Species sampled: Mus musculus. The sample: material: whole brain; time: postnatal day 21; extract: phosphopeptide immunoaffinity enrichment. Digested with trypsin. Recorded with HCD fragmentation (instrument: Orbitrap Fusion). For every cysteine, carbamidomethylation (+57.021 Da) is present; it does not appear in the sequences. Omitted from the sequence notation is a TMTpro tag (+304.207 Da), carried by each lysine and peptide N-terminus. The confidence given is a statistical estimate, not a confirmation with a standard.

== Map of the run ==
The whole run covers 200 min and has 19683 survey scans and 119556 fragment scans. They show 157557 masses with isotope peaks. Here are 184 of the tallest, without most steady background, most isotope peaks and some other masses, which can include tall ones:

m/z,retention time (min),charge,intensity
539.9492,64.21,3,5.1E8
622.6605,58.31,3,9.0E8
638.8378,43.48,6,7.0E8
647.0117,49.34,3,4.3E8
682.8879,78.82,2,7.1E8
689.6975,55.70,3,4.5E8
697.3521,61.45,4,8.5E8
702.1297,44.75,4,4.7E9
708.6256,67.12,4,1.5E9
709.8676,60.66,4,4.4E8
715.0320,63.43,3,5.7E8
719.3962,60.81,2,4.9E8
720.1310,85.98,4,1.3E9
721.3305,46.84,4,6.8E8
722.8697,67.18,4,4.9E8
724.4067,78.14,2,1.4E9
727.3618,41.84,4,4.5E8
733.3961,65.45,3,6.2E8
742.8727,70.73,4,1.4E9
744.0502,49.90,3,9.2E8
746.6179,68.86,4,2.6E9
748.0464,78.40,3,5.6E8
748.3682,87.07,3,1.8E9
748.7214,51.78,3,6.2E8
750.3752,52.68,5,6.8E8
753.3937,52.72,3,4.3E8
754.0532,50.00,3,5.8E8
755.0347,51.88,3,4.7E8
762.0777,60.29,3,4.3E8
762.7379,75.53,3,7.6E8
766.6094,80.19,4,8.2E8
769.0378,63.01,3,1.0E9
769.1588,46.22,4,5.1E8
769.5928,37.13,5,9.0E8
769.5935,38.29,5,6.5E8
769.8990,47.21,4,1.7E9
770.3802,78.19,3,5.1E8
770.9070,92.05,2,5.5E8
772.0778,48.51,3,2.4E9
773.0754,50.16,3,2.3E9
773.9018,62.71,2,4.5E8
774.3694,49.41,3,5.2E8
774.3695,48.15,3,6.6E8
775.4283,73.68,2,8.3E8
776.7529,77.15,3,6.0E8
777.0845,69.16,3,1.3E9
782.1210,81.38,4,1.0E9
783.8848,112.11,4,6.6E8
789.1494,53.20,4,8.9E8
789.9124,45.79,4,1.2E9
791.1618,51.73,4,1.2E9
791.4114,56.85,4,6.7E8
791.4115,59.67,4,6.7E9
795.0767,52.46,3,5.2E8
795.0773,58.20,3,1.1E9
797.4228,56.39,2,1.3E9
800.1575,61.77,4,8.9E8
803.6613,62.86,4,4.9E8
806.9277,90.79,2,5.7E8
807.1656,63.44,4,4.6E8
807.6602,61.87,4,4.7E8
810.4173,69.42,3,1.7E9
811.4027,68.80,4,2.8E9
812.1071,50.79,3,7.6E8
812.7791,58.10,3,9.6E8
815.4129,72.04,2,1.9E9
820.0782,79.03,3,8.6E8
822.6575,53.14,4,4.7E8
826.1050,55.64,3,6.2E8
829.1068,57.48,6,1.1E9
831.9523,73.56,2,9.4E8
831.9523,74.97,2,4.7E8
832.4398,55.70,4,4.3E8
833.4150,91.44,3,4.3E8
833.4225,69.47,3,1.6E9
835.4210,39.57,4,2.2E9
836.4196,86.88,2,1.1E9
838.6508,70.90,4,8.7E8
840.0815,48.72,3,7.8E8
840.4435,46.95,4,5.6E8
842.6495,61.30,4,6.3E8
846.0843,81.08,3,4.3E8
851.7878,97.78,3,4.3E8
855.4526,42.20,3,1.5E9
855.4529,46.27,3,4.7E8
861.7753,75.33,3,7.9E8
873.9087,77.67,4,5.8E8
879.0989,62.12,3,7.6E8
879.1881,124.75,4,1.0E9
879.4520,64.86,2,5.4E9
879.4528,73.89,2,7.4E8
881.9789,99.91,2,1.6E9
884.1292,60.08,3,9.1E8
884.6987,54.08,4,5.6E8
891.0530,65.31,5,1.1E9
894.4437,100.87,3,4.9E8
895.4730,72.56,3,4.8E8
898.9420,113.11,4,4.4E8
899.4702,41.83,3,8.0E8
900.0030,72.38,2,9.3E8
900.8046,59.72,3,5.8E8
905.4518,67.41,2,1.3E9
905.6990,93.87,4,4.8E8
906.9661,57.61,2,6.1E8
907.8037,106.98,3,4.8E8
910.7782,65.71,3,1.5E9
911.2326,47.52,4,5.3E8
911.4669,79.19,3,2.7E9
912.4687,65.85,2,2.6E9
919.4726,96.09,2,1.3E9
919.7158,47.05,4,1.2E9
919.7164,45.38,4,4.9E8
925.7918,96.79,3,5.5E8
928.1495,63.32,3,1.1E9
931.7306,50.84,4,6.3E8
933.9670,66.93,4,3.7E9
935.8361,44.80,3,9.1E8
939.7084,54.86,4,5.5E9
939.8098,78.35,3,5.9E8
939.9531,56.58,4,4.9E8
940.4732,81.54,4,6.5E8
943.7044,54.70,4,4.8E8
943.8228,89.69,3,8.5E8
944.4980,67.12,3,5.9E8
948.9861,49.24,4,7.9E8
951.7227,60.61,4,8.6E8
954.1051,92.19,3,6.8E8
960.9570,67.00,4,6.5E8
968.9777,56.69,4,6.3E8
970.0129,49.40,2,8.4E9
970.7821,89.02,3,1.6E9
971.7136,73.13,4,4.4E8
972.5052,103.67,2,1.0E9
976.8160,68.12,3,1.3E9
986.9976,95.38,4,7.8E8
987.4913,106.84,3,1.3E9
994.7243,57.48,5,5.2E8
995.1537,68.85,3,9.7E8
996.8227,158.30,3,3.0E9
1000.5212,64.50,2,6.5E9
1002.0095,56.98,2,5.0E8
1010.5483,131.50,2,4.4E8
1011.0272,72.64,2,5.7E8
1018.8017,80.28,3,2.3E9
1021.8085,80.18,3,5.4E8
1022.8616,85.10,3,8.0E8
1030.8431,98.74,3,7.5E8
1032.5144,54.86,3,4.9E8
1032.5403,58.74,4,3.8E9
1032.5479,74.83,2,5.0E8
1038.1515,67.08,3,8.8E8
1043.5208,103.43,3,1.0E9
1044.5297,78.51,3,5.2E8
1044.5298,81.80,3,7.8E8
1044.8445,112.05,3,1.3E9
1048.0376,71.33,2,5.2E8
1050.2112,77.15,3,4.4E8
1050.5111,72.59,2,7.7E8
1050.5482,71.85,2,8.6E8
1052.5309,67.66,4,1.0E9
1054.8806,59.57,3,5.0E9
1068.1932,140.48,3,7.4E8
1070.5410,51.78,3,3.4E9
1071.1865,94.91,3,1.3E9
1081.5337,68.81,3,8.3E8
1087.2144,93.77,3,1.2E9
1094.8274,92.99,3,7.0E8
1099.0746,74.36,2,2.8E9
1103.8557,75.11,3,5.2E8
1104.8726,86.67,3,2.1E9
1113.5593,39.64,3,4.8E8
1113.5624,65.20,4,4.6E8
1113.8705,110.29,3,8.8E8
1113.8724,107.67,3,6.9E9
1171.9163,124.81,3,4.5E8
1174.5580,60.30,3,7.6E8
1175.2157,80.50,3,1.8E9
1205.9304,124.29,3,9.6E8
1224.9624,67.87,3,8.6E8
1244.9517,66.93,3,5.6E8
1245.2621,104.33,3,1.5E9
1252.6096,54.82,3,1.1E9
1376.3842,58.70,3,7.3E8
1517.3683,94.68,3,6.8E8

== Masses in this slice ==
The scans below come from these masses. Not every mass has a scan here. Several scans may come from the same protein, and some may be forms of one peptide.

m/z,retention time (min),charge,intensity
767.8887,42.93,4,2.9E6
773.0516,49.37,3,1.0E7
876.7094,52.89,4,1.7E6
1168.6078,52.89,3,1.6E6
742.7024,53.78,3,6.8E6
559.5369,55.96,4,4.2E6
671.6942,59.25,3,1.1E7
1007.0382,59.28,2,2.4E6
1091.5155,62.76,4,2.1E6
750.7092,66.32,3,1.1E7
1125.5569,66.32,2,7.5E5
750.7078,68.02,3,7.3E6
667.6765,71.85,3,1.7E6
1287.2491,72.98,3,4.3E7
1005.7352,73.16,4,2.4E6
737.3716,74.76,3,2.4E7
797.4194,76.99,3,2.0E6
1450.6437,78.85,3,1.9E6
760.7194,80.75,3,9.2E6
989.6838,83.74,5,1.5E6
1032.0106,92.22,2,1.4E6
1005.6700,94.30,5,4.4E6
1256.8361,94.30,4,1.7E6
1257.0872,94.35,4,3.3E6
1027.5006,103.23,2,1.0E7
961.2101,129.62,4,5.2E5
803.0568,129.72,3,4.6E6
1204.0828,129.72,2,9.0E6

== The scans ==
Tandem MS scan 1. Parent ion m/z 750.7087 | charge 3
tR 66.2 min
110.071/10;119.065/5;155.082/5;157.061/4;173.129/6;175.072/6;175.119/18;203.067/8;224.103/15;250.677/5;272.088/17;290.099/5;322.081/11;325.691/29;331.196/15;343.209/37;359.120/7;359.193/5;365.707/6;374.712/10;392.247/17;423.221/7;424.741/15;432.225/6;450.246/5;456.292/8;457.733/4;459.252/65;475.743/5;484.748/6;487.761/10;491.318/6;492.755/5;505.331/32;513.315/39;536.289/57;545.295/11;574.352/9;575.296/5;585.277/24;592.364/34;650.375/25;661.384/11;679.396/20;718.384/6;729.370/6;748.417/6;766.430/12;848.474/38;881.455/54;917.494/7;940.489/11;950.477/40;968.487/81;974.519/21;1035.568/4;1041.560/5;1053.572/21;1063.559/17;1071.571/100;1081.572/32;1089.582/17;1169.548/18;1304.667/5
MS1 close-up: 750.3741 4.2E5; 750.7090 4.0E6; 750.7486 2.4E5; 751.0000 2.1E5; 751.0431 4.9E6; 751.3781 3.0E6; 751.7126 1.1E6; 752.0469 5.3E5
Annotated peaks:
175.119  y1
343.209  y3
456.292  y4
513.315  y5
650.375  y6
325.691  y6^2
848.474  y8
424.741  y8^2
1169.548  y11
585.277  y11^2
392.247  b1
505.331  b2
592.364  b3
679.396  b4
766.430  b5
881.455  b6
968.487  b7
1081.572  b8
917.494  y9-H3PO4
459.252  y9-H3PO4^2
974.519  y10-H3PO4
487.761  y10-H3PO4^2
1071.571  y11-H3PO4
536.289  y11-H3PO4^2
574.352  b3-H2O
661.384  b4-H2O
748.417  b5-H2O
950.477  b7-H2O
1063.559  b8-H2O
1304.667  b11-H3PO4
940.489  a7
1053.572  a8
155.082  int(PG)
157.061  int(SS-H2O)
175.072  int(SS)
203.067  int(SD)
272.088  int(SSD-H2O)
290.099  int(SSD)
322.081  int(PGS(ph))
110.071  imm. H
Peptide: SLSSSDSLPGS(ph)PTHGLPAR
Conf.: 99%
Protein: Microtubule-associated serine/threonine-protein kinase 1 (Mast1, Q9R1L5)

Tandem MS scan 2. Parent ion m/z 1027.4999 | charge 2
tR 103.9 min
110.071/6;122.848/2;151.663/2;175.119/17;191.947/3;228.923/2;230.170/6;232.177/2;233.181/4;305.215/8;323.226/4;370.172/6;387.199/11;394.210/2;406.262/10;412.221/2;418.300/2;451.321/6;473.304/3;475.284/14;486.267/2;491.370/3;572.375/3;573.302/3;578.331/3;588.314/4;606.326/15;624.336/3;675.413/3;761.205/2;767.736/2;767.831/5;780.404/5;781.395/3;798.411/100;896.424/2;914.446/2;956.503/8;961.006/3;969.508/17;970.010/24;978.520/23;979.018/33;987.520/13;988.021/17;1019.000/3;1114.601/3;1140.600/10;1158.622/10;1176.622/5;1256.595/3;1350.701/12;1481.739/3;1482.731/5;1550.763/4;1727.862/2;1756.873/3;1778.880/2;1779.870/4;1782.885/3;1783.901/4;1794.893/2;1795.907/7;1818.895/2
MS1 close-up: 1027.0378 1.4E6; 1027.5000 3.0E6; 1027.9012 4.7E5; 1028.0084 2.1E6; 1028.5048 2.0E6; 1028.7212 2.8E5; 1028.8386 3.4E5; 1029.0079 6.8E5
Annotated peaks:
175.119  y1
387.199  y3
486.267  y4
573.302  y5
798.411  y7
1350.701  y12
1481.739  y13
406.262  b1
914.446  b5
1256.595  b8
370.172  y3-NH3
780.404  y7-H2O
1550.763  y14-H3PO4
475.284  b2-H3PO4
606.326  b3-H3PO4
896.424  b5-H2O
1158.622  b8-H3PO4
978.520  precursor-H3PO4^2
412.221  int(PQSV)
305.215  cleaved tag
979.018  precursor-H3PO4^2 isotope
1482.731  y13 isotope
Peptide: TS(ph)MPLLNDPQSVPDR
Conf.: 99%
Protein: Diacylglycerol kinase iota (Dgki, D3YWQ0)

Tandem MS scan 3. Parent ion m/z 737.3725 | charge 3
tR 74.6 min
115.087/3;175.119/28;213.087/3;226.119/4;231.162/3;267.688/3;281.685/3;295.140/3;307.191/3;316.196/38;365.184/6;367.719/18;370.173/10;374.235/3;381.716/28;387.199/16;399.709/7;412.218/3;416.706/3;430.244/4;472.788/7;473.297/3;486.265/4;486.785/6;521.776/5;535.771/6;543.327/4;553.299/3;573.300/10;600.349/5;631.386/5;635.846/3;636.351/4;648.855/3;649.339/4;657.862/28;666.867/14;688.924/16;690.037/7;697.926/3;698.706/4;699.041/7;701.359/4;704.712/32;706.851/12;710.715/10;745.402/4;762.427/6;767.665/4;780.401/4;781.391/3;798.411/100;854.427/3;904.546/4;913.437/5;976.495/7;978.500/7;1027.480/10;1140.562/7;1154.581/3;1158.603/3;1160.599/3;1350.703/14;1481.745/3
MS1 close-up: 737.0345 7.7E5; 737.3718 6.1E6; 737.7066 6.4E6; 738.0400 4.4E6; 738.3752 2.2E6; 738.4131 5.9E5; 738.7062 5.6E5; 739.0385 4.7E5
Compared with scan 2, this peptide measures about 156.11 Da heavier. Recurring here: that scan's y1, y3, y4, y5, y7, y12 and y13.
Annotated peaks:
175.119  y1
387.199  y3
486.265  y4
573.300  y5
701.359  y6
798.411  y7
399.709  y7^2
913.437  y8
1027.480  y9
1140.562  y10
1350.703  y12
1481.745  y13
231.162  b1^2
281.685  b2^2
365.184  b3^2
535.771  b6^2
649.339  b8^2
706.851  b9^2
370.173  y3-NH3
780.401  y7-H2O
781.391  y7-NH3
631.386  b3-H3PO4
316.196  b3-H3PO4^2
762.427  b4-H3PO4
381.716  b4-H3PO4^2
430.244  b5-H3PO4^2
486.785  b6-H3PO4^2
543.327  b7-H3PO4^2
600.349  b8-H3PO4^2
657.862  b9-H3PO4^2
704.712  precursor-H3PO4^3
213.087  int(DP)
226.119  int(PQ)
412.218  int(PQSV)
553.299  int(PLLND)
Peptide: RTS(ph)MPLLNDPQSVPDR
Conf.: 95%
Protein: Diacylglycerol kinase iota (Dgki, D3YWQ0)

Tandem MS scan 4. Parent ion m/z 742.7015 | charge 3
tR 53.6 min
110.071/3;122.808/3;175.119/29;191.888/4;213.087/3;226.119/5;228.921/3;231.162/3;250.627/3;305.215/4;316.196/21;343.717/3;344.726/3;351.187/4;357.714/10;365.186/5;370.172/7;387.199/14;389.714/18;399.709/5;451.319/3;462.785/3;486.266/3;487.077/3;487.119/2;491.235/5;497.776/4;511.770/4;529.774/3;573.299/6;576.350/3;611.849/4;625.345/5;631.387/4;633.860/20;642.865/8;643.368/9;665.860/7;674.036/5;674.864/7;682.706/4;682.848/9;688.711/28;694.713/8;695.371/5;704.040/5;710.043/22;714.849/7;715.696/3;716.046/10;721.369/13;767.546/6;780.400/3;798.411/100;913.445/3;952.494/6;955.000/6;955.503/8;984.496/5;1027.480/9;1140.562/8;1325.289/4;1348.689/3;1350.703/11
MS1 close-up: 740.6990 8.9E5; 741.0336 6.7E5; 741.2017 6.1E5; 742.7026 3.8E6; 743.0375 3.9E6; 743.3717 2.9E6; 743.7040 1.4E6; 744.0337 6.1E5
Relative to scan 3, the neutral mass is about 15.99 Da heavier. The peaks in common include that scan's y4, y5, y7, y7^2, y8, y9, y10 and y12. Shifted by that mass, divided by the ion's charge: scan 3's b9^2 to 714.849.
Annotated peaks:
175.119  y1
387.199  y3
486.266  y4
573.299  y5
351.187  y6^2
798.411  y7
399.709  y7^2
913.445  y8
1027.480  y9
1140.562  y10
1350.703  y12
231.162  b1^2
365.186  b3^2
714.849  b9^2
370.172  y3-NH3
780.400  y7-H2O
631.387  b3-H3PO4
316.196  b3-H3PO4^2
389.714  b4-H3PO4^2
665.860  b9-H3PO4^2
710.043  precursor-H3PO4^3
721.369  precursor-CH4SO^3
213.087  int(DP)
226.119  int(PQ)
305.215  cleaved tag
Peptide: RTS(ph)M(ox)PLLNDPQSVPDR
Conf.: 80%
Close rivals: RT(ph)SM(ox)PLLNDPQSVPDR (confidence 20%)
Positional isomers that this scan does not fully resolve.
Protein: Diacylglycerol kinase iota (Dgki, D3YWQ0)

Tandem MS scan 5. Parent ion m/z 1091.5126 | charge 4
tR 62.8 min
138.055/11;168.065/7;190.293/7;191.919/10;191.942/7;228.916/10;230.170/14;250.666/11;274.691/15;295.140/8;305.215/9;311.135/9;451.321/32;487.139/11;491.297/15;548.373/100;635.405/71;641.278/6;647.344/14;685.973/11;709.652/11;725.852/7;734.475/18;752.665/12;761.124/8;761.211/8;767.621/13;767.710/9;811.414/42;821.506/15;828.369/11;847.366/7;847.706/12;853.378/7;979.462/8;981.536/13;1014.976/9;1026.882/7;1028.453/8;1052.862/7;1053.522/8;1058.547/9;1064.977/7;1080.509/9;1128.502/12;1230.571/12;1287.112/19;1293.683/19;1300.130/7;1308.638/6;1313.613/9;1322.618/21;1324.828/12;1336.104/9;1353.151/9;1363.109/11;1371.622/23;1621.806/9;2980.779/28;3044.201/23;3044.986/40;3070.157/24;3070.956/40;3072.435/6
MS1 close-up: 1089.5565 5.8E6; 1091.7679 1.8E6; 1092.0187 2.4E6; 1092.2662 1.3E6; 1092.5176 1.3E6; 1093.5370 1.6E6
Annotated peaks:
451.321  y1
548.373  y2
274.691  y2^2
635.405  y3
734.475  y4
821.506  y5
981.536  y6
1293.683  y9
647.344  y9^2
1621.806  y13
811.414  y13^2
725.852  b6^2
1028.453  b11^2
685.973  b11^3
709.652  b12^3
1128.502  b13^2
752.665  b13^3
853.378  b17^3
1336.104  b18^2
1371.622  b19^2
979.462  b11-H3PO4^2
1230.571  b17-H3PO4^2
1287.112  b18-H3PO4^2
1322.618  b19-H3PO4^2
1363.109  b19-NH3^2
305.215  cleaved tag
Peptide: KRS(ph)DCDSEEMEAESGTGLAPGSSPSQCSVSPK
Conf.: 70%
Close rivals: KRSDCDS(ph)EEMEAESGTGLAPGSSPSQCSVSPK (confidence 20%)
Positional isomers that this scan does not fully resolve.
Protein: Aprataxin (Aptx, Q7TQC5)

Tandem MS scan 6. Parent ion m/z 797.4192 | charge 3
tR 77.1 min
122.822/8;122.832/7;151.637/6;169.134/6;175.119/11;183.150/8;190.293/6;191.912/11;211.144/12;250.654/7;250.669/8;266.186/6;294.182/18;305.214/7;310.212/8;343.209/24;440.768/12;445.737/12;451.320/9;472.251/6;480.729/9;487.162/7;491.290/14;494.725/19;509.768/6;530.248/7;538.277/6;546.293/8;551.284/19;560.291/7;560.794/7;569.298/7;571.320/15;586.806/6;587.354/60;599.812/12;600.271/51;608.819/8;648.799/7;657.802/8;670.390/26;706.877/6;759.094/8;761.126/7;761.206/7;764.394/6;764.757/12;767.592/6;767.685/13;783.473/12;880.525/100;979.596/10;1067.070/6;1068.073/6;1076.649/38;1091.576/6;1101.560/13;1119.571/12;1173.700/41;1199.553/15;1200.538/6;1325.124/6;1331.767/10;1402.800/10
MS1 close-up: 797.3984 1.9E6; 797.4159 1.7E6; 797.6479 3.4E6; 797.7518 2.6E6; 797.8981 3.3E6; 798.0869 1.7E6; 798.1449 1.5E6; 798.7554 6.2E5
Annotated peaks:
175.119  y1
343.209  y3
472.251  y4
571.320  y5
670.390  y6
783.473  y7
880.525  y8
440.768  y8^2
979.596  y9
1076.649  y10
1173.700  y11
587.354  y11^2
1331.767  y13
1402.800  y14
494.725  b6^2
530.248  b7^2
657.802  b10^2
445.737  b6-H3PO4^2
509.768  b8-H3PO4^2
1119.571  b9-H3PO4
560.291  b9-H3PO4^2
600.271  b9-H2O^2
608.819  b10-H3PO4^2
648.799  b10-H2O^2
706.877  b12-H3PO4^2
764.757  precursor-H3PO4^3
183.150  int(PI-CO)
211.144  int(PI)
294.182  int(PPV)
310.212  int(VPI)
305.214  cleaved tag
560.794  b9-H3PO4^2 isotope
Peptide: RSSS(ph)GEAGTPPVPIVVEPAR
Conf.: 40%
Close rivals: RSS(ph)SGEAGTPPVPIVVEPAR (confidence 30%); RS(ph)SSGEAGTPPVPIVVEPAR (confidence 25%)
Positional isomers that this scan does not fully resolve.
Protein: Microtubule-associated serine/threonine-protein kinase 1 (Mast1, Q9R1L5)

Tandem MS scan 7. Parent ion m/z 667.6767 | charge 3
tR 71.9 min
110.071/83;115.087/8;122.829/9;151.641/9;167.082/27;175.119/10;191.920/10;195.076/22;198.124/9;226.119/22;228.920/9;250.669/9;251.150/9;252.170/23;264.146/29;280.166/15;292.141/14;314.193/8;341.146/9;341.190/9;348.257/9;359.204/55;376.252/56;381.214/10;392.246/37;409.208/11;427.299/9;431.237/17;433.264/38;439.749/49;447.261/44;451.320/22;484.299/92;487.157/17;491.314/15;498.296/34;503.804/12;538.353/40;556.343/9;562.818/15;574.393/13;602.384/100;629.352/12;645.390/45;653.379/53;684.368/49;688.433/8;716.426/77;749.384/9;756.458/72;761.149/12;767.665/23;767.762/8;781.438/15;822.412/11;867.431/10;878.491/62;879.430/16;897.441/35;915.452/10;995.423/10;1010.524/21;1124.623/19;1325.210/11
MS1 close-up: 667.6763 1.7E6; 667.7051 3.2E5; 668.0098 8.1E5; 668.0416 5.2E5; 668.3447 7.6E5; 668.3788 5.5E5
Annotated peaks:
175.119  y1
359.204  y3
684.368  y6
995.423  y9
392.246  b1
602.384  b3
756.458  b5
447.261  b6^2
503.804  b7^2
341.190  y3-H2O
897.441  y9-H3PO4
1010.524  y10-H3PO4
574.393  a3
292.141  int(PGH)
110.071  imm. H
Peptide: SPLPGHLGSS(ph)PLDSPR
Conf.: 85%
Close rivals: SPLPGHLGS(ph)SPLDSPR (confidence 15%)
Positional isomers that this scan does not fully resolve.
Protein: Microtubule-associated serine/threonine-protein kinase 1 (Mast1, Q9R1L5)

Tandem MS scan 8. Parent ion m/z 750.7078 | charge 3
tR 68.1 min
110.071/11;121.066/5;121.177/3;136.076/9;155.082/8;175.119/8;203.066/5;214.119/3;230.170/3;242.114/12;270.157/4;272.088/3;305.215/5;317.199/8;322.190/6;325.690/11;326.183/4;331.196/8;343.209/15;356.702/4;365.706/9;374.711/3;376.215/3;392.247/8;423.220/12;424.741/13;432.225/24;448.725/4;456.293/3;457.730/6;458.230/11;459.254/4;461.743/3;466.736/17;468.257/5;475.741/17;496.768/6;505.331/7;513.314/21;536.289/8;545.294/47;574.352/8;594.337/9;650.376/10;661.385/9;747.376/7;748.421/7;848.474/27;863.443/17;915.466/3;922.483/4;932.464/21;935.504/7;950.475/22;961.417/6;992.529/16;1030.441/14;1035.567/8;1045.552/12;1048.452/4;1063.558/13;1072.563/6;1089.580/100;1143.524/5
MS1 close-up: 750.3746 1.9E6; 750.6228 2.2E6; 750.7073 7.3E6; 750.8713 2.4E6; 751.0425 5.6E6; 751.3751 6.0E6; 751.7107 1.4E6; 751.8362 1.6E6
The same precursor as scan 1, but 2 min later. A modification may sit on another residue here, which would move the fragments between the two sites. The peaks in common include scan 1's y1, y3, y4, y5, y6, y6^2, y8 and y8^2.
Annotated peaks:
175.119  y1
343.209  y3
456.293  y4
513.314  y5
650.376  y6
325.690  y6^2
376.215  y7^2
848.474  y8
424.741  y8^2
935.504  y9
468.257  y9^2
992.529  y10
496.768  y10^2
1089.580  y11
545.294  y11^2
392.247  b1
505.331  b2
961.417  b6
1048.452  b7
326.183  y3-NH3
459.254  y9-H2O^2
1072.563  y11-NH3
536.289  y11-H2O^2
574.352  b3-H3PO4
661.385  b4-H3PO4
748.421  b5-H3PO4
863.443  b6-H3PO4
950.475  b7-H3PO4
1030.441  b7-H2O
1063.558  b8-H3PO4
1143.524  b8-H2O
155.082  int(PG)
203.066  int(SD)
242.114  int(PGS)
110.071  imm. H
305.215  cleaved tag
Peptide: SLS(ph)SSDSLPGSPTHGLPAR
Conf.: 65%
Close rivals: SLSS(ph)SDSLPGSPTHGLPAR (confidence 25%); SLSSS(ph)DSLPGSPTHGLPAR (confidence 5%)
Positional isomers that this scan does not fully resolve.
Protein: Microtubule-associated serine/threonine-protein kinase 1 (Mast1, Q9R1L5)

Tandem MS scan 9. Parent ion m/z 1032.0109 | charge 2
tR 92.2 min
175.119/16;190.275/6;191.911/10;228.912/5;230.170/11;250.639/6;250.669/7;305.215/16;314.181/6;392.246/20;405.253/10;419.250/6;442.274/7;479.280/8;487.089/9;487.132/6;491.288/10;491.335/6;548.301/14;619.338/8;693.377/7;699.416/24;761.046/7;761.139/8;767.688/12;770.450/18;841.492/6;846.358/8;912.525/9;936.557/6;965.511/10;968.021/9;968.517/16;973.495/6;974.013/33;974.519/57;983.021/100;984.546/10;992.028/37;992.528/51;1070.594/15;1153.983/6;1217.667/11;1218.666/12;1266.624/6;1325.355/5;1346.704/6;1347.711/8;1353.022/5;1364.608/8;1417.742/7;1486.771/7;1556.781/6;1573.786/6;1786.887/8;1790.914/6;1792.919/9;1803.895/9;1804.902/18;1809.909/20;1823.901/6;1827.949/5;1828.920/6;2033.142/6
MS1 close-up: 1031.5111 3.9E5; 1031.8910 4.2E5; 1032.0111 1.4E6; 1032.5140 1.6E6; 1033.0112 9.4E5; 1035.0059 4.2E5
Annotated peaks:
175.119  y1
699.416  y7
770.450  y8
841.492  y9
912.525  y10
1070.594  y12
1217.667  y13
1346.704  y14
1417.742  y15
392.246  b1
479.280  b2
846.358  b5
1364.608  b11
1486.771  y16-H3PO4
1573.786  y17-H3PO4
548.301  b3-H3PO4
619.338  b4-H3PO4
1266.624  b11-H3PO4
1790.914  b17-H3PO4
983.021  precursor-H3PO4^2
305.215  cleaved tag
1218.666  y13 isotope
1347.711  y14 isotope
Peptide: SSS(ph)AEFSAAAAPGSALVR
Conf.: 98%
Protein: Zinc finger FYVE domain-containing protein 26 (Zfyve26, Q5DU37)

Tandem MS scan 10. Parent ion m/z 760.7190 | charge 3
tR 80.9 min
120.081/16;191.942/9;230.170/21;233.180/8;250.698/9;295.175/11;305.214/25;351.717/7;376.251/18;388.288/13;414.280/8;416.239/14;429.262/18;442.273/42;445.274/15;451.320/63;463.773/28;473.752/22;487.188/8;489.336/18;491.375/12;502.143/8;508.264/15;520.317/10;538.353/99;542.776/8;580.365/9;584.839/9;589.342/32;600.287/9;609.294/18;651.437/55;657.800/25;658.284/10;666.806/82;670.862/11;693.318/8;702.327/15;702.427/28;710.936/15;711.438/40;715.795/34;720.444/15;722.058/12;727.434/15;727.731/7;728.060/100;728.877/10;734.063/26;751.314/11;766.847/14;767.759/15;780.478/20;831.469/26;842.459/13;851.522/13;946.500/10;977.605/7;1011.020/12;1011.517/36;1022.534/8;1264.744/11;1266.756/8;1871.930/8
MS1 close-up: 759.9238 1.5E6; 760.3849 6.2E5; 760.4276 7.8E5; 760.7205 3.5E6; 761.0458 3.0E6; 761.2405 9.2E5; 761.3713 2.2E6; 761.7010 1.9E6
Annotated peaks:
451.320  y1
580.365  y2
727.434  y3
842.459  y4
376.251  b1
489.336  b2
429.262  b5^2
463.773  b6-H3PO4^2
520.317  b7-H3PO4^2
584.839  b8-H3PO4^2
670.862  b10-H3PO4^2
728.060  precursor-H3PO4^3
120.081  imm. F
305.214  cleaved tag
Peptide: ALPRDS(ph)LEGDDFEK
Conf.: 99%
Protein: Islet cell autoantigen 1-like protein (Ica1l, Q3TY65)

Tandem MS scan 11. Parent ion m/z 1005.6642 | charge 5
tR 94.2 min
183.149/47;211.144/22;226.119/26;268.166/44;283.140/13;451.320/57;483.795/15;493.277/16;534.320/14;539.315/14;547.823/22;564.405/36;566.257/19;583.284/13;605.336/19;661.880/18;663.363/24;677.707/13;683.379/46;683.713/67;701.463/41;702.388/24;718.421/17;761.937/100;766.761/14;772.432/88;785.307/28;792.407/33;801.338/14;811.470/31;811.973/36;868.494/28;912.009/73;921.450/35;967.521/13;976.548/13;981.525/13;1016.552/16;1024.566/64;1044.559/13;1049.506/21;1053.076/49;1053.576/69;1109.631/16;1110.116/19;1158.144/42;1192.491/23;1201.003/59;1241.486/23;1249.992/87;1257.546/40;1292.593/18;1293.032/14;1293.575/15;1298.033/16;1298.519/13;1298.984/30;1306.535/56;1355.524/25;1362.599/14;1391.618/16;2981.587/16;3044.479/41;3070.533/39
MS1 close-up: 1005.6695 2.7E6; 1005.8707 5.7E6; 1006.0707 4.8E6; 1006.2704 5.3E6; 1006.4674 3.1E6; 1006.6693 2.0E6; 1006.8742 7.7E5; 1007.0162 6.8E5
Annotated peaks:
451.320  y1
564.405  y2
701.463  y3
483.795  y5^2
547.823  y6^2
605.336  y7^2
661.880  y8^2
718.421  y9^2
761.937  y10^2
811.470  y11^2
868.494  y12^2
912.009  y13^2
1024.566  y15^2
683.379  y15^3
1053.076  y16^2
702.388  y16^3
1158.144  y18^2
772.432  y18^3
534.320  b3
663.363  b4
792.407  b5
921.450  b6
1049.506  b7
1292.593  b9
1298.984  b20^2
1355.524  b21^2
539.315  y6-NH3^2
967.521  y14-NH3^2
1044.559  y16-NH3^2
1249.992  b20-H3PO4^2
1306.535  b21-H3PO4^2
183.149  int(IP-CO)
211.144  int(IP)
226.119  int(PQ)
268.166  int(PLG)
283.140  int(GPQ)
493.277  int(PLGPQ)
683.713  y15^3 isotope
811.973  y11^2 isotope
1053.576  y16^2 isotope
Peptide: GATEEEQQDS(ph)GS(ph)EPRGDEDDIPLGPQSNVSLLDQHQHLK
Conf.: 99%
Protein: Probable ATP-dependent RNA helicase DDX41 (Ddx41, Q91VN6)

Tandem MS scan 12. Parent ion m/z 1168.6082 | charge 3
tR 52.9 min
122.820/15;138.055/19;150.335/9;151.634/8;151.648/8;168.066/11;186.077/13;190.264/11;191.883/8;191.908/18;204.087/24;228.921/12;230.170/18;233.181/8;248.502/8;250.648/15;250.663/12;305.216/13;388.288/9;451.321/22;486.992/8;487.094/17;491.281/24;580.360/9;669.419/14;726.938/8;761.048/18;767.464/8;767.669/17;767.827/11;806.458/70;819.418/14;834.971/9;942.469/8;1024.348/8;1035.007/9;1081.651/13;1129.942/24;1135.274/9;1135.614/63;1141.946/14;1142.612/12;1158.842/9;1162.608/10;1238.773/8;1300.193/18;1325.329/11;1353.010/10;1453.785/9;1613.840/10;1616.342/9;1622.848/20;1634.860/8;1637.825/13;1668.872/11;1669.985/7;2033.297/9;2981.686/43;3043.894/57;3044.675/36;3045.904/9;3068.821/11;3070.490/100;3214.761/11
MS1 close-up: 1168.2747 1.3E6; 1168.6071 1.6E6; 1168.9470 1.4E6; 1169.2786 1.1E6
Annotated peaks:
451.321  y1
580.360  y2
806.458  y4
1238.773  y5
669.419  y6^2
726.938  y7^2
834.971  y9^2
1081.651  b4
1453.785  b7
1637.825  b9-H3PO4
819.418  b9-H3PO4^2
1300.193  b15-H3PO4^2
1135.614  precursor-H3PO4^3
1162.608  precursor-NH3^3
305.216  cleaved tag
Peptide: NTEKEQDS(ph)DVSEDVKPEEK as its M+1 isotope
Conf.: 99%
Protein: SWI/SNF complex subunit SMARCC1 (Smarcc1, P97496)

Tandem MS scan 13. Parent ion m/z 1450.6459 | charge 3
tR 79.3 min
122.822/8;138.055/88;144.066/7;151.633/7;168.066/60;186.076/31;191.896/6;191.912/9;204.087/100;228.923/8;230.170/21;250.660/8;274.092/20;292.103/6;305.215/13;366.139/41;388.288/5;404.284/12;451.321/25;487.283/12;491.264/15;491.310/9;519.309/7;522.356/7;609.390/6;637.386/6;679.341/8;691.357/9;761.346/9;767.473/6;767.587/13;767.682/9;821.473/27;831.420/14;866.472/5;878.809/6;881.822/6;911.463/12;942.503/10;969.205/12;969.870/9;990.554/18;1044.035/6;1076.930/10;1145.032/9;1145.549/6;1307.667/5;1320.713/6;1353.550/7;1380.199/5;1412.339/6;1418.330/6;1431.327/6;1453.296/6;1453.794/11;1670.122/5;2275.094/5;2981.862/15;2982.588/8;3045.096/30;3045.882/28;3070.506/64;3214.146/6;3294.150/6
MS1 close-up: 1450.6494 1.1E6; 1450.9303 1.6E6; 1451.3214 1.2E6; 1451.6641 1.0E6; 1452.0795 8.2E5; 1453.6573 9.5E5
Annotated peaks:
451.321  y1
522.356  y2
609.390  y3
821.473  y5
404.284  b1
679.341  b3
305.215  cleaved tag
Peptide: VCDQCY(ph)SYYN(deam)KDTPEESPCQSEVPDSAK
Conf.: 15%
Close rivals: VCDQCY(ph)SYYNKDTPEESPCQSEVPDSAK as its M+1 isotope (confidence 15%); VCDQCYSYYNKDTPEES(ph)PCQSEVPDSAK as its M+1 isotope (confidence 5%); VCDQCYS(ph)YYNKDTPEESPCQSEVPDSAK as its M+1 isotope (confidence 5%); something else (confidence 60%)
Protein: Zinc finger FYVE domain-containing protein 26 (Zfyve26, Q5DU37), if the peptide is right

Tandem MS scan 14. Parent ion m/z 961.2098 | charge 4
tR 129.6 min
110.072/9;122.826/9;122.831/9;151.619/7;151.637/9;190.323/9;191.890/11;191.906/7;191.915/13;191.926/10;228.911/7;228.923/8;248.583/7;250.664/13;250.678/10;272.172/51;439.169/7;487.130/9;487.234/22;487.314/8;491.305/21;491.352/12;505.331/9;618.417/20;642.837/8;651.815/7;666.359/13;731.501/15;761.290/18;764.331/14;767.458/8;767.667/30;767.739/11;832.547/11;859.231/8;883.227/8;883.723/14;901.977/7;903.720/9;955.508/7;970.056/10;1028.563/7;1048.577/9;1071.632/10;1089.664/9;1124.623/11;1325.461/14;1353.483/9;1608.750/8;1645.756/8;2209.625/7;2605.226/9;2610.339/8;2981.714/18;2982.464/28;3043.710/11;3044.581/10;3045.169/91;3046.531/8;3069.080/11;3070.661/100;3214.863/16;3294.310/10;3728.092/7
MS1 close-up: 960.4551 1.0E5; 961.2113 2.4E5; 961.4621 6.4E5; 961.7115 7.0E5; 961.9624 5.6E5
Annotated peaks:
272.172  y2
439.169  y3
764.331  y6
505.331  b2
618.417  b3
731.501  b4
832.547  b5
666.359  y6-H3PO4
487.314  b2-H2O
110.072  imm. H
Peptide: SLILTS(ph)TSPTLPRPHS(ph)PLPGHLGSS(ph)PLDS(ph)PR
Conf.: 50%
Close rivals: SLILTSTSPT(ph)LPRPHS(ph)PLPGHLGSS(ph)PLDS(ph)PR (confidence 10%); SLILTS(ph)TSPTLPRPHS(ph)PLPGHLGS(ph)SPLDS(ph)PR (confidence 10%); SLILTSTS(ph)PT(ph)LPRPHS(ph)PLPGHLGSSPLDS(ph)PR (confidence 5%); something else (confidence 25%)
Positional isomers that this scan does not fully resolve.
Protein: Microtubule-associated serine/threonine-protein kinase 1 (Mast1, Q9R1L5), if the peptide is right

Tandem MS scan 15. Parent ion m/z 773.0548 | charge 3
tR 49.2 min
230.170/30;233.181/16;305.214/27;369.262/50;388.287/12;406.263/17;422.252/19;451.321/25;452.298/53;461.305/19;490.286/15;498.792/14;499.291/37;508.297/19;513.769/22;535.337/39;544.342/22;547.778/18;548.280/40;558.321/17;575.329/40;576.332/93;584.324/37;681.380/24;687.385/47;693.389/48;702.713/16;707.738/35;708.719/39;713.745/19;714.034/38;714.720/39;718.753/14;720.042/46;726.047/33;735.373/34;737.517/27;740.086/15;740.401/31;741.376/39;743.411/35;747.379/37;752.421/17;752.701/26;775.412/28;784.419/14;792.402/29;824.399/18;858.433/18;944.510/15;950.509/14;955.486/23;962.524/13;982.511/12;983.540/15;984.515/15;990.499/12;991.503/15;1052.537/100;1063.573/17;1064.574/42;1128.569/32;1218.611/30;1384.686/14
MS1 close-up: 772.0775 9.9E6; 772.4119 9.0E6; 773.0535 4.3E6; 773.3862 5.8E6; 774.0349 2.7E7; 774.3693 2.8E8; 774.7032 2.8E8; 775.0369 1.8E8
Annotated peaks:
858.433  y8
955.486  y9
1052.537  y10
737.517  b1
369.262  b1^2
1218.611  y12-H3PO4
452.298  b3-H3PO4^2
584.324  b5-H3PO4^2
681.380  b7-H3PO4^2
740.401  precursor-H3PO4^3
305.214  cleaved tag
Peptide: KPS(ph)PS(ph)PPPPTATESR
Conf.: 90%
Protein: SWI/SNF complex subunit SMARCC1 (Smarcc1, P97496)

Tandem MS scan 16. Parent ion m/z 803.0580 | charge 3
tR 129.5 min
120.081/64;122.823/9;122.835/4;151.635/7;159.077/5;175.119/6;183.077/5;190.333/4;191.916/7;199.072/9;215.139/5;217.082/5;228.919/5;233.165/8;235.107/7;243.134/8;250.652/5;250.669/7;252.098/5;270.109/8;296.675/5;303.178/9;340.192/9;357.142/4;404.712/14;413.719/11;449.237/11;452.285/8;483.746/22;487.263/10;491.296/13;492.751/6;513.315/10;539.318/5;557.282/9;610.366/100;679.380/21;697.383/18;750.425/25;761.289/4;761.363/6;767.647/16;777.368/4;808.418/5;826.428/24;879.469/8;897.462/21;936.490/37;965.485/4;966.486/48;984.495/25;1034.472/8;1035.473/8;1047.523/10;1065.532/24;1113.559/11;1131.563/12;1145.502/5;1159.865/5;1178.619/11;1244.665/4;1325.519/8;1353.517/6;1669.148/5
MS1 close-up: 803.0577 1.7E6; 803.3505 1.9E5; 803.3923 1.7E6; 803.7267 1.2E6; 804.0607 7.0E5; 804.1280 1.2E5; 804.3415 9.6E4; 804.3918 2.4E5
Annotated peaks:
175.119  y1
303.178  y3
513.315  y5
610.366  y6
777.368  y7
1034.472  y10
452.285  b1
539.318  b2
697.383  b4
826.428  b5
897.462  b6
984.495  b7
1131.563  b8
1244.665  b9
340.192  y7-H3PO4^2
750.425  y8-H3PO4
936.490  y10-H3PO4
1065.532  y11-H3PO4
1145.502  y11-H2O
1178.619  y12-H3PO4
679.380  b4-H2O
808.418  b5-H2O
879.469  b6-H2O
966.486  b7-H2O
1113.559  b8-H2O
159.077  int(SA)
199.072  int(SE-H2O)
215.139  int(LE-CO)
217.082  int(SE)
235.107  int(SF)
243.134  int(LE)
120.081  imm. F
1035.473  y10 isotope
Peptide: FSASEASFLEGEAS(ph)PPLGAR
Conf.: 99%
Protein: Microtubule-associated serine/threonine-protein kinase 1 (Mast1, Q9R1L5)

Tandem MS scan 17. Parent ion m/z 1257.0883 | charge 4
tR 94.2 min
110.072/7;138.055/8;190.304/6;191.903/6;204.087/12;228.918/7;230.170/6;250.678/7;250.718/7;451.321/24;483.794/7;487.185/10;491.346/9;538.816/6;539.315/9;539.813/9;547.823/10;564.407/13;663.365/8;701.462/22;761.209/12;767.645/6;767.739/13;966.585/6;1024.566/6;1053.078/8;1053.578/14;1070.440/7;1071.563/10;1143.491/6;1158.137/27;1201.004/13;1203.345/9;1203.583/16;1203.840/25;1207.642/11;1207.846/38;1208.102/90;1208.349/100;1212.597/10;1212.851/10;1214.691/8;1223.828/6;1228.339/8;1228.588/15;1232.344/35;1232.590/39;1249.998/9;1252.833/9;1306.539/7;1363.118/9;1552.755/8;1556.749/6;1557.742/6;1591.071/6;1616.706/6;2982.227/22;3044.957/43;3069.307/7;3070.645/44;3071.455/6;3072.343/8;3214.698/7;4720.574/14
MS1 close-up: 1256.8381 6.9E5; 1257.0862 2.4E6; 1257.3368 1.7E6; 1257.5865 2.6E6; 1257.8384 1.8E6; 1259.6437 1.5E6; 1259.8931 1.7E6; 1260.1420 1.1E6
Annotated peaks:
451.321  y1
564.407  y2
701.462  y3
966.585  y5
483.794  y5^2
547.823  y6^2
1024.566  y15^2
1053.078  y16^2
1158.137  y18^2
1214.691  y19^2
1071.563  y26^3
663.365  b4
539.315  y6-NH3^2
1070.440  b17-H3PO4^2
1249.998  b20-H3PO4^2
1306.539  b21-H3PO4^2
1232.344  precursor-H3PO4^4
110.072  imm. H
539.813  y6-NH3^2 isotope
1053.578  y16^2 isotope
1232.590  precursor-H3PO4^4 isotope
Peptide: GATEEEQQDS(ph)GS(ph)EPRGDEDDIPLGPQSNVSLLDQHQHLK as its M+1 isotope
Conf.: 80%
Close rivals: something else (confidence 20%)
Protein: Probable ATP-dependent RNA helicase DDX41 (Ddx41, Q91VN6), if the peptide is right

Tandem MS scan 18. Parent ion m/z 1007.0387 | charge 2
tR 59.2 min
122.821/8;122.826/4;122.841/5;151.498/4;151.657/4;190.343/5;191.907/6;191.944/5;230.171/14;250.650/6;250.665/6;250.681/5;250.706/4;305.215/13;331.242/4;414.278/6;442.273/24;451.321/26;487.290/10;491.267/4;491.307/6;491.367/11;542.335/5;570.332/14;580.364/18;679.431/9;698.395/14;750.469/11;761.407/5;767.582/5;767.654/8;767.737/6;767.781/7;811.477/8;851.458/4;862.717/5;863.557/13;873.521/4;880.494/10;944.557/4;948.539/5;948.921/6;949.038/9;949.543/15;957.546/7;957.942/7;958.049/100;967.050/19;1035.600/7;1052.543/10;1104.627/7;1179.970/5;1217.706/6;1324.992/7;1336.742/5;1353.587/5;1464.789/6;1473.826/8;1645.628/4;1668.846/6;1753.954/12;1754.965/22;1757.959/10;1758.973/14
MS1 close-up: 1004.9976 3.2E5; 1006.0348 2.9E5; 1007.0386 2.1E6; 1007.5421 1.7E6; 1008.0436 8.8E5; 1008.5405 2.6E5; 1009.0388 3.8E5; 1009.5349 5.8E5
Annotated peaks:
451.321  y1
580.364  y2
679.431  y3
750.469  y4
863.557  y5
1035.600  y7
442.273  b1
570.332  b2
698.395  b3
811.477  b4
1104.627  y8-H3PO4
1217.706  y9-H3PO4
1473.826  y11-H3PO4
880.494  b5-H3PO4
1052.543  b7-H3PO4
1464.789  b11-H3PO4
414.278  a1
542.335  a2
958.049  precursor-H3PO4^2
305.215  cleaved tag
Peptide: HQQLS(ph)GDLAVEK
Conf.: 99%
Protein: Microtubule-associated serine/threonine-protein kinase 1 (Mast1, Q9R1L5)

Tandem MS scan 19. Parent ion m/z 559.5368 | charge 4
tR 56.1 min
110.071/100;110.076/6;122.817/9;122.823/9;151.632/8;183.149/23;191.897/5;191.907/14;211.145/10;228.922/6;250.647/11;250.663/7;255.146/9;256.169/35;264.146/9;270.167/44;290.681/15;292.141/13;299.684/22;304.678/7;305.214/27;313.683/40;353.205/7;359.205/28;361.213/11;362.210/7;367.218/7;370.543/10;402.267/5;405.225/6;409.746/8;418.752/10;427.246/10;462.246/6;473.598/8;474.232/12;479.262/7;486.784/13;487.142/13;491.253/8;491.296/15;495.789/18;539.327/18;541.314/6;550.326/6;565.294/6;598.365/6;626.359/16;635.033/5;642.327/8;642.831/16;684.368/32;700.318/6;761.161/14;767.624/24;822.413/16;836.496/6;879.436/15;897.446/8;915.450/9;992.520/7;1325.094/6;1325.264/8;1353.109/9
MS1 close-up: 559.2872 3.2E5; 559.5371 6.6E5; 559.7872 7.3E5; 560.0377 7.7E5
Against scan 7, the neutral mass is about 234.11 Da heavier. Shared peaks include scan 7's y3 and y6. Moved by the same mass: scan 7's b1 to 626.359 (b3 here), b3 to 836.496 (b5 here).
Annotated peaks:
359.205  y3
474.232  y4
684.368  y6
700.318  y13^2
402.267  b1
539.327  b2
270.167  b2^2
626.359  b3
313.683  b3^2
362.210  b4^2
836.496  b5
418.752  b5^2
495.789  b7^2
255.146  y2-NH3
897.446  y9-H3PO4
304.678  b3-H2O^2
353.205  b4-H2O^2
409.746  b5-H2O^2
486.784  b7-H2O^2
598.365  a3
183.149  int(PL-CO)
211.145  int(PL)
292.141  int(PGH)
405.225  int(LPGH)
462.246  int(PGHLG)
110.071  imm. H
305.214  cleaved tag
Peptide: PHSPLPGHLGSS(ph)PLDSPR
Conf.: 75%
Close rivals: PHSPLPGHLGS(ph)SPLDSPR (confidence 20%)
Positional isomers that this scan does not fully resolve.
Protein: Microtubule-associated serine/threonine-protein kinase 1 (Mast1, Q9R1L5)

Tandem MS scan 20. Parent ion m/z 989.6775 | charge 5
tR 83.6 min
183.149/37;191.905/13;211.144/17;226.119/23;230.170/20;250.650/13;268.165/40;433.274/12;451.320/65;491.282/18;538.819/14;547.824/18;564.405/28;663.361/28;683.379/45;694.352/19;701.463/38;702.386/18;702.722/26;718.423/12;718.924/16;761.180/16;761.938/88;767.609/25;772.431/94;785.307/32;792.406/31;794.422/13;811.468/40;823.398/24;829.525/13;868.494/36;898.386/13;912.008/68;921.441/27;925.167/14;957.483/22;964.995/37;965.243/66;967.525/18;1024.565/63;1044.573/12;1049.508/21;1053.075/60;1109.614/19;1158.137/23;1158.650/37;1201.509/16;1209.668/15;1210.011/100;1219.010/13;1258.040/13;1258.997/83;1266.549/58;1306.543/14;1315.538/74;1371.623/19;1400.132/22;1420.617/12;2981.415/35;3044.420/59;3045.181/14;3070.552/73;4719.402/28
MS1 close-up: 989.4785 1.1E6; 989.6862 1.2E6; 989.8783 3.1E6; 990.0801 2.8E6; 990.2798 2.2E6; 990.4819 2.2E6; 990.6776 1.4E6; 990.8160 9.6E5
Against scan 11, the neutral mass is about 79.93 Da lighter. Recurring here: that scan's y12^2, y13^2, y15^2, y15^3, y16^2, y16^3, y18^2 and y18^3. Moved by the same mass, divided by the ion's charge: that scan's b20^2 to 1258.997, b21^2 to 1315.538.
Annotated peaks:
451.320  y1
564.405  y2
701.463  y3
829.525  y4
547.824  y6^2
1209.668  y7
718.423  y9^2
761.938  y10^2
811.468  y11^2
868.494  y12^2
912.008  y13^2
1024.565  y15^2
683.379  y15^3
1053.075  y16^2
702.386  y16^3
1109.614  y17^2
1158.137  y18^2
772.431  y18^3
433.274  b2
663.361  b4
792.406  b5
921.441  b6
1049.508  b7
1258.997  b20^2
1315.538  b21^2
1420.617  b23^2
967.525  y14-NH3^2
1210.011  b20-H3PO4^2
1266.549  b21-H3PO4^2
1306.543  b21-H2O^2
1371.623  b23-H3PO4^2
1400.132  b24-H3PO4^2
183.149  int(IP-CO)
211.144  int(IP)
226.119  int(PQ)
268.165  int(PLG)
702.722  y16^3 isotope
718.924  y9^2 isotope
Peptide: GATEEEQQDS(ph)GSEPRGDEDDIPLGPQSNVSLLDQHQHLK
Conf.: 55%
Close rivals: GATEEEQQDSGS(ph)EPRGDEDDIPLGPQSNVSLLDQHQHLK (confidence 40%)
Positional isomers that this scan does not fully resolve.
Protein: Probable ATP-dependent RNA helicase DDX41 (Ddx41, Q91VN6)

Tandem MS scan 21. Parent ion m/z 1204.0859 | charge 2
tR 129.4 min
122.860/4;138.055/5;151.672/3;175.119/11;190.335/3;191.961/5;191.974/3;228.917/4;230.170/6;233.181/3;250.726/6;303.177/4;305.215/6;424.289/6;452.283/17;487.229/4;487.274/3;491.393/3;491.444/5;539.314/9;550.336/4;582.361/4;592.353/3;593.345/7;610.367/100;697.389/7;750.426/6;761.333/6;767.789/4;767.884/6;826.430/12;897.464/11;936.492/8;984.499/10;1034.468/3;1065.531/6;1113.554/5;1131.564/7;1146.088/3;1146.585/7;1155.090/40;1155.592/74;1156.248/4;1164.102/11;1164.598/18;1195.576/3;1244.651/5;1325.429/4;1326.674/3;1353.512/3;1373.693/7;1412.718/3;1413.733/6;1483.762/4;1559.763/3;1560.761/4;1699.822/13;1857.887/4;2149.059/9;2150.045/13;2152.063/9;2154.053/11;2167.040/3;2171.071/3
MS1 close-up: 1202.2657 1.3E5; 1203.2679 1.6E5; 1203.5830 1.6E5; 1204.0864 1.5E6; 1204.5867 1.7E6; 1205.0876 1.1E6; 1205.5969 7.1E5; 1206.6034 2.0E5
Same neutral mass as scan 16, at another charge and at about the same time. Recurring here: scan 16's b6, b7, b8, b9, y1, y3, y6 and y10.
Annotated peaks:
175.119  y1
303.177  y3
610.367  y6
1034.468  y10
452.283  b1
539.314  b2
697.389  b4
826.430  b5
897.464  b6
984.499  b7
1131.564  b8
1244.651  b9
1373.693  b10
1559.763  b12
593.345  y6-NH3
750.426  y8-H3PO4
936.492  y10-H3PO4
1065.531  y11-H3PO4
1483.762  y15-H3PO4
1857.887  y19-H3PO4
1113.554  b8-H2O
1412.718  b11-H2O
1699.822  b14-H3PO4
424.289  a1
582.361  a3
1155.090  precursor-H3PO4^2
1195.576  precursor-NH3^2
305.215  cleaved tag
1155.592  precursor-H3PO4^2 isotope
1560.761  b12 isotope
Peptide: FSASEASFLEGEAS(ph)PPLGAR
Conf.: 99%
Protein: Microtubule-associated serine/threonine-protein kinase 1 (Mast1, Q9R1L5)

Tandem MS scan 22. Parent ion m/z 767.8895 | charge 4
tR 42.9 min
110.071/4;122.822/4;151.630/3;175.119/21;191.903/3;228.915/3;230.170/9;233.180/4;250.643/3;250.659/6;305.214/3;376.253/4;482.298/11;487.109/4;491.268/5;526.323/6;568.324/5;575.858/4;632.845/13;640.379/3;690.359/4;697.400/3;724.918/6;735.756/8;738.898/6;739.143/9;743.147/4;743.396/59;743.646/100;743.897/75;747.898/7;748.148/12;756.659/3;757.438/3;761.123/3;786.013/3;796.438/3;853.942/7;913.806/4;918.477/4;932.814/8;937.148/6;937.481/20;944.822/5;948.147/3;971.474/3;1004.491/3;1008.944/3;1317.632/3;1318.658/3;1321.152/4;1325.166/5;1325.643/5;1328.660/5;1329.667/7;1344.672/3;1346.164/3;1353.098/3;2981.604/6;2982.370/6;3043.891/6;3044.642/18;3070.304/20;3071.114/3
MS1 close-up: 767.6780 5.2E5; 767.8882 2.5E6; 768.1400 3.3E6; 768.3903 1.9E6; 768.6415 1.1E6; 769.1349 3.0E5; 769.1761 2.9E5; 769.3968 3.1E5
Annotated peaks:
175.119  y1
482.298  y5^2
568.324  y7^2
632.845  y8^2
690.359  y9^2
376.253  b1
526.323  b4^2
575.858  b5^2
640.379  b6^2
697.400  b7^2
796.438  b9-H3PO4^2
853.942  b10-H3PO4^2
1004.491  b13-H3PO4^2
743.396  precursor-H3PO4^4
305.214  cleaved tag
743.646  precursor-H3PO4^4 isotope
743.897  precursor-H3PO4^4 2nd isotope
Peptide: AENKVENES(ph)DEGDKIQDR
Conf.: 99%
Protein: SWI/SNF complex subunit SMARCC1 (Smarcc1, P97496)

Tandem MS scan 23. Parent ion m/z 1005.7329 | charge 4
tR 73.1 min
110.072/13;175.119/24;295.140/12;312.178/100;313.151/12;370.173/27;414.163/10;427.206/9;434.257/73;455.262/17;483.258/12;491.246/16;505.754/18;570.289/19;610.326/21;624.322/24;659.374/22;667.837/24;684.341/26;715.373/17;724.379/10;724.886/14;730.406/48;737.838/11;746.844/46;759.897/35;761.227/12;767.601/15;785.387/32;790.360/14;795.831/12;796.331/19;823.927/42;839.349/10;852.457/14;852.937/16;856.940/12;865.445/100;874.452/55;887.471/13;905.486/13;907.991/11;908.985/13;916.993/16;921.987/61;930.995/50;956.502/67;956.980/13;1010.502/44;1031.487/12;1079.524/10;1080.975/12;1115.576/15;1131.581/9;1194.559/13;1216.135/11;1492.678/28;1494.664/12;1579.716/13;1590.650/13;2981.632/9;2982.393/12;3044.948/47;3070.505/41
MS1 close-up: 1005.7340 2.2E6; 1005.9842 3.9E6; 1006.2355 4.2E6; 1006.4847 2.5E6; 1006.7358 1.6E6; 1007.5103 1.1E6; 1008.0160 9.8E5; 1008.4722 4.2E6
Annotated peaks:
175.119  y1
312.178  y2
427.206  y3
684.341  y6
785.387  y7
1010.502  y9
505.754  y9^2
1590.650  y15
795.831  y15^2
839.349  y16^2
434.257  b1
659.374  b3
730.406  b4
956.502  b6
624.322  b9^2
667.837  b10^2
724.379  b11^2
759.897  b12^2
823.927  b13^2
874.452  b14^2
930.995  b15^2
1115.576  b19^2
1079.524  y10-H3PO4
1194.559  y11-H3PO4
1492.678  y15-H3PO4
746.844  y15-H3PO4^2
1579.716  y16-H3PO4
790.360  y16-H3PO4^2
1031.487  y21-H3PO4^2
715.373  b11-H2O^2
865.445  b14-H2O^2
921.987  b15-H2O^2
295.140  int(PSQ-H2O)
313.151  int(PSQ)
370.173  int(PSQG)
414.163  int(PGGSD)
483.258  int(PSQGI)
570.289  int(PSQGIS)
110.072  imm. H
724.886  b11^2 isotope
796.331  y15^2 isotope
Peptide: EPQAPEPGHSLAQTIPSQGISPGGSDS(ph)PQTGSLDHR
Conf.: 98%
Protein: Isoform 9 of Disintegrin and metalloproteinase domain-containing protein 22 (Adam22, Q9R1V6-11) (or a close relative)

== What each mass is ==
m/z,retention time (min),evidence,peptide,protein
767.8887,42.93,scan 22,AENKVENES(ph)DEGDKIQDR,Smarcc1
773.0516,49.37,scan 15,KPS(ph)PS(ph)PPPPTATESR,Smarcc1
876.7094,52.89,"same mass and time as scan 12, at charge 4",NTEKEQDS(ph)DVSEDVKPEEK as its M+1 isotope,Smarcc1
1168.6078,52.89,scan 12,NTEKEQDS(ph)DVSEDVKPEEK as its M+1 isotope,Smarcc1
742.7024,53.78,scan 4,RTS(ph)M(ox)PLLNDPQSVPDR (site uncertain),Dgki
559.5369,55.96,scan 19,PHSPLPGHLGSS(ph)PLDSPR (site uncertain),Mast1
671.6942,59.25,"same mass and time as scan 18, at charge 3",HQQLS(ph)GDLAVEK,Mast1
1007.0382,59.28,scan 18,HQQLS(ph)GDLAVEK,Mast1
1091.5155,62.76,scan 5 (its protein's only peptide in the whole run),KRS(ph)DCDSEEMEAESGTGLAPGSSPSQCSVSPK (site uncertain),Aptx (rests on one peptide)
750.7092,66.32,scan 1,SLSSSDSLPGS(ph)PTHGLPAR,Mast1
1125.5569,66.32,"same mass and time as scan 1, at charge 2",SLSSSDSLPGS(ph)PTHGLPAR,Mast1
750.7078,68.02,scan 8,SLS(ph)SSDSLPGSPTHGLPAR (site uncertain),Mast1
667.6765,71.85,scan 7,SPLPGHLGSS(ph)PLDSPR (site uncertain),Mast1
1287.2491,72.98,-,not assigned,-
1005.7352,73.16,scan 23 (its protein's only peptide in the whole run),EPQAPEPGHSLAQTIPSQGISPGGSDS(ph)PQTGSLDHR,Adam22 (or a close relative) (rests on one peptide)
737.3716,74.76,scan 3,RTS(ph)MPLLNDPQSVPDR,Dgki
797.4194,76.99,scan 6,RSSS(ph)GEAGTPPVPIVVEPAR (site uncertain),Mast1
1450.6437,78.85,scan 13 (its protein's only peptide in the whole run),VCDQCY(ph)SYYN(deam)KDTPEESPCQSEVPDSAK (only a guess),"Zfyve26, if the peptide is right (rests on one peptide)"
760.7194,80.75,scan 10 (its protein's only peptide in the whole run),ALPRDS(ph)LEGDDFEK,Ica1l (rests on one peptide)
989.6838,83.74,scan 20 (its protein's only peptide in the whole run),GATEEEQQDS(ph)GSEPRGDEDDIPLGPQSNVSLLDQHQHLK (site uncertain),Ddx41 (rests on one peptide)
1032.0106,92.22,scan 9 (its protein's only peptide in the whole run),SSS(ph)AEFSAAAAPGSALVR,Zfyve26 (rests on one peptide)
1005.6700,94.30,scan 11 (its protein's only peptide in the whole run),GATEEEQQDS(ph)GS(ph)EPRGDEDDIPLGPQSNVSLLDQHQHLK,Ddx41 (rests on one peptide)
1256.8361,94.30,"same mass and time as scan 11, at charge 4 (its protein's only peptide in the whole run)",GATEEEQQDS(ph)GS(ph)EPRGDEDDIPLGPQSNVSLLDQHQHLK,Ddx41 (rests on one peptide)
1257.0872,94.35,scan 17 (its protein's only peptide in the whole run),GATEEEQQDS(ph)GS(ph)EPRGDEDDIPLGPQSNVSLLDQHQHLK as its M+1 isotope (uncertain),"Ddx41, if the peptide is right (rests on one peptide)"
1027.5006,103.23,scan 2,TS(ph)MPLLNDPQSVPDR,Dgki
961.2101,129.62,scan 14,SLILTS(ph)TSPTLPRPHS(ph)PLPGHLGSS(ph)PLDS(ph)PR (uncertain),"Mast1, if the peptide is right"
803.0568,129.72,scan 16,FSASEASFLEGEAS(ph)PPLGAR,Mast1
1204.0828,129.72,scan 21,FSASEASFLEGEAS(ph)PPLGAR,Mast1

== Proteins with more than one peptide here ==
- Scans 1, 6, 7, 8, 16, 18, 19 and 21: 6 peptides of Microtubule-associated serine/threonine-protein kinase 1 (Mast1, Q9R1L5). These scans cover residues 49-66, 778-797, 891-902, 1119-1137 and 1424-1443 of its 1570 residues. Scan 14 may belong here too.
- Scans 2, 3 and 4: 2 peptides of Diacylglycerol kinase iota (Dgki, D3YWQ0). These scans cover residues 703-718 of its 1050 residues.
- Scans 12, 15 and 22: 3 peptides of SWI/SNF complex subunit SMARCC1 (Smarcc1, P97496). These scans cover residues 325-339, 792-809 and 814-832 of its 1104 residues.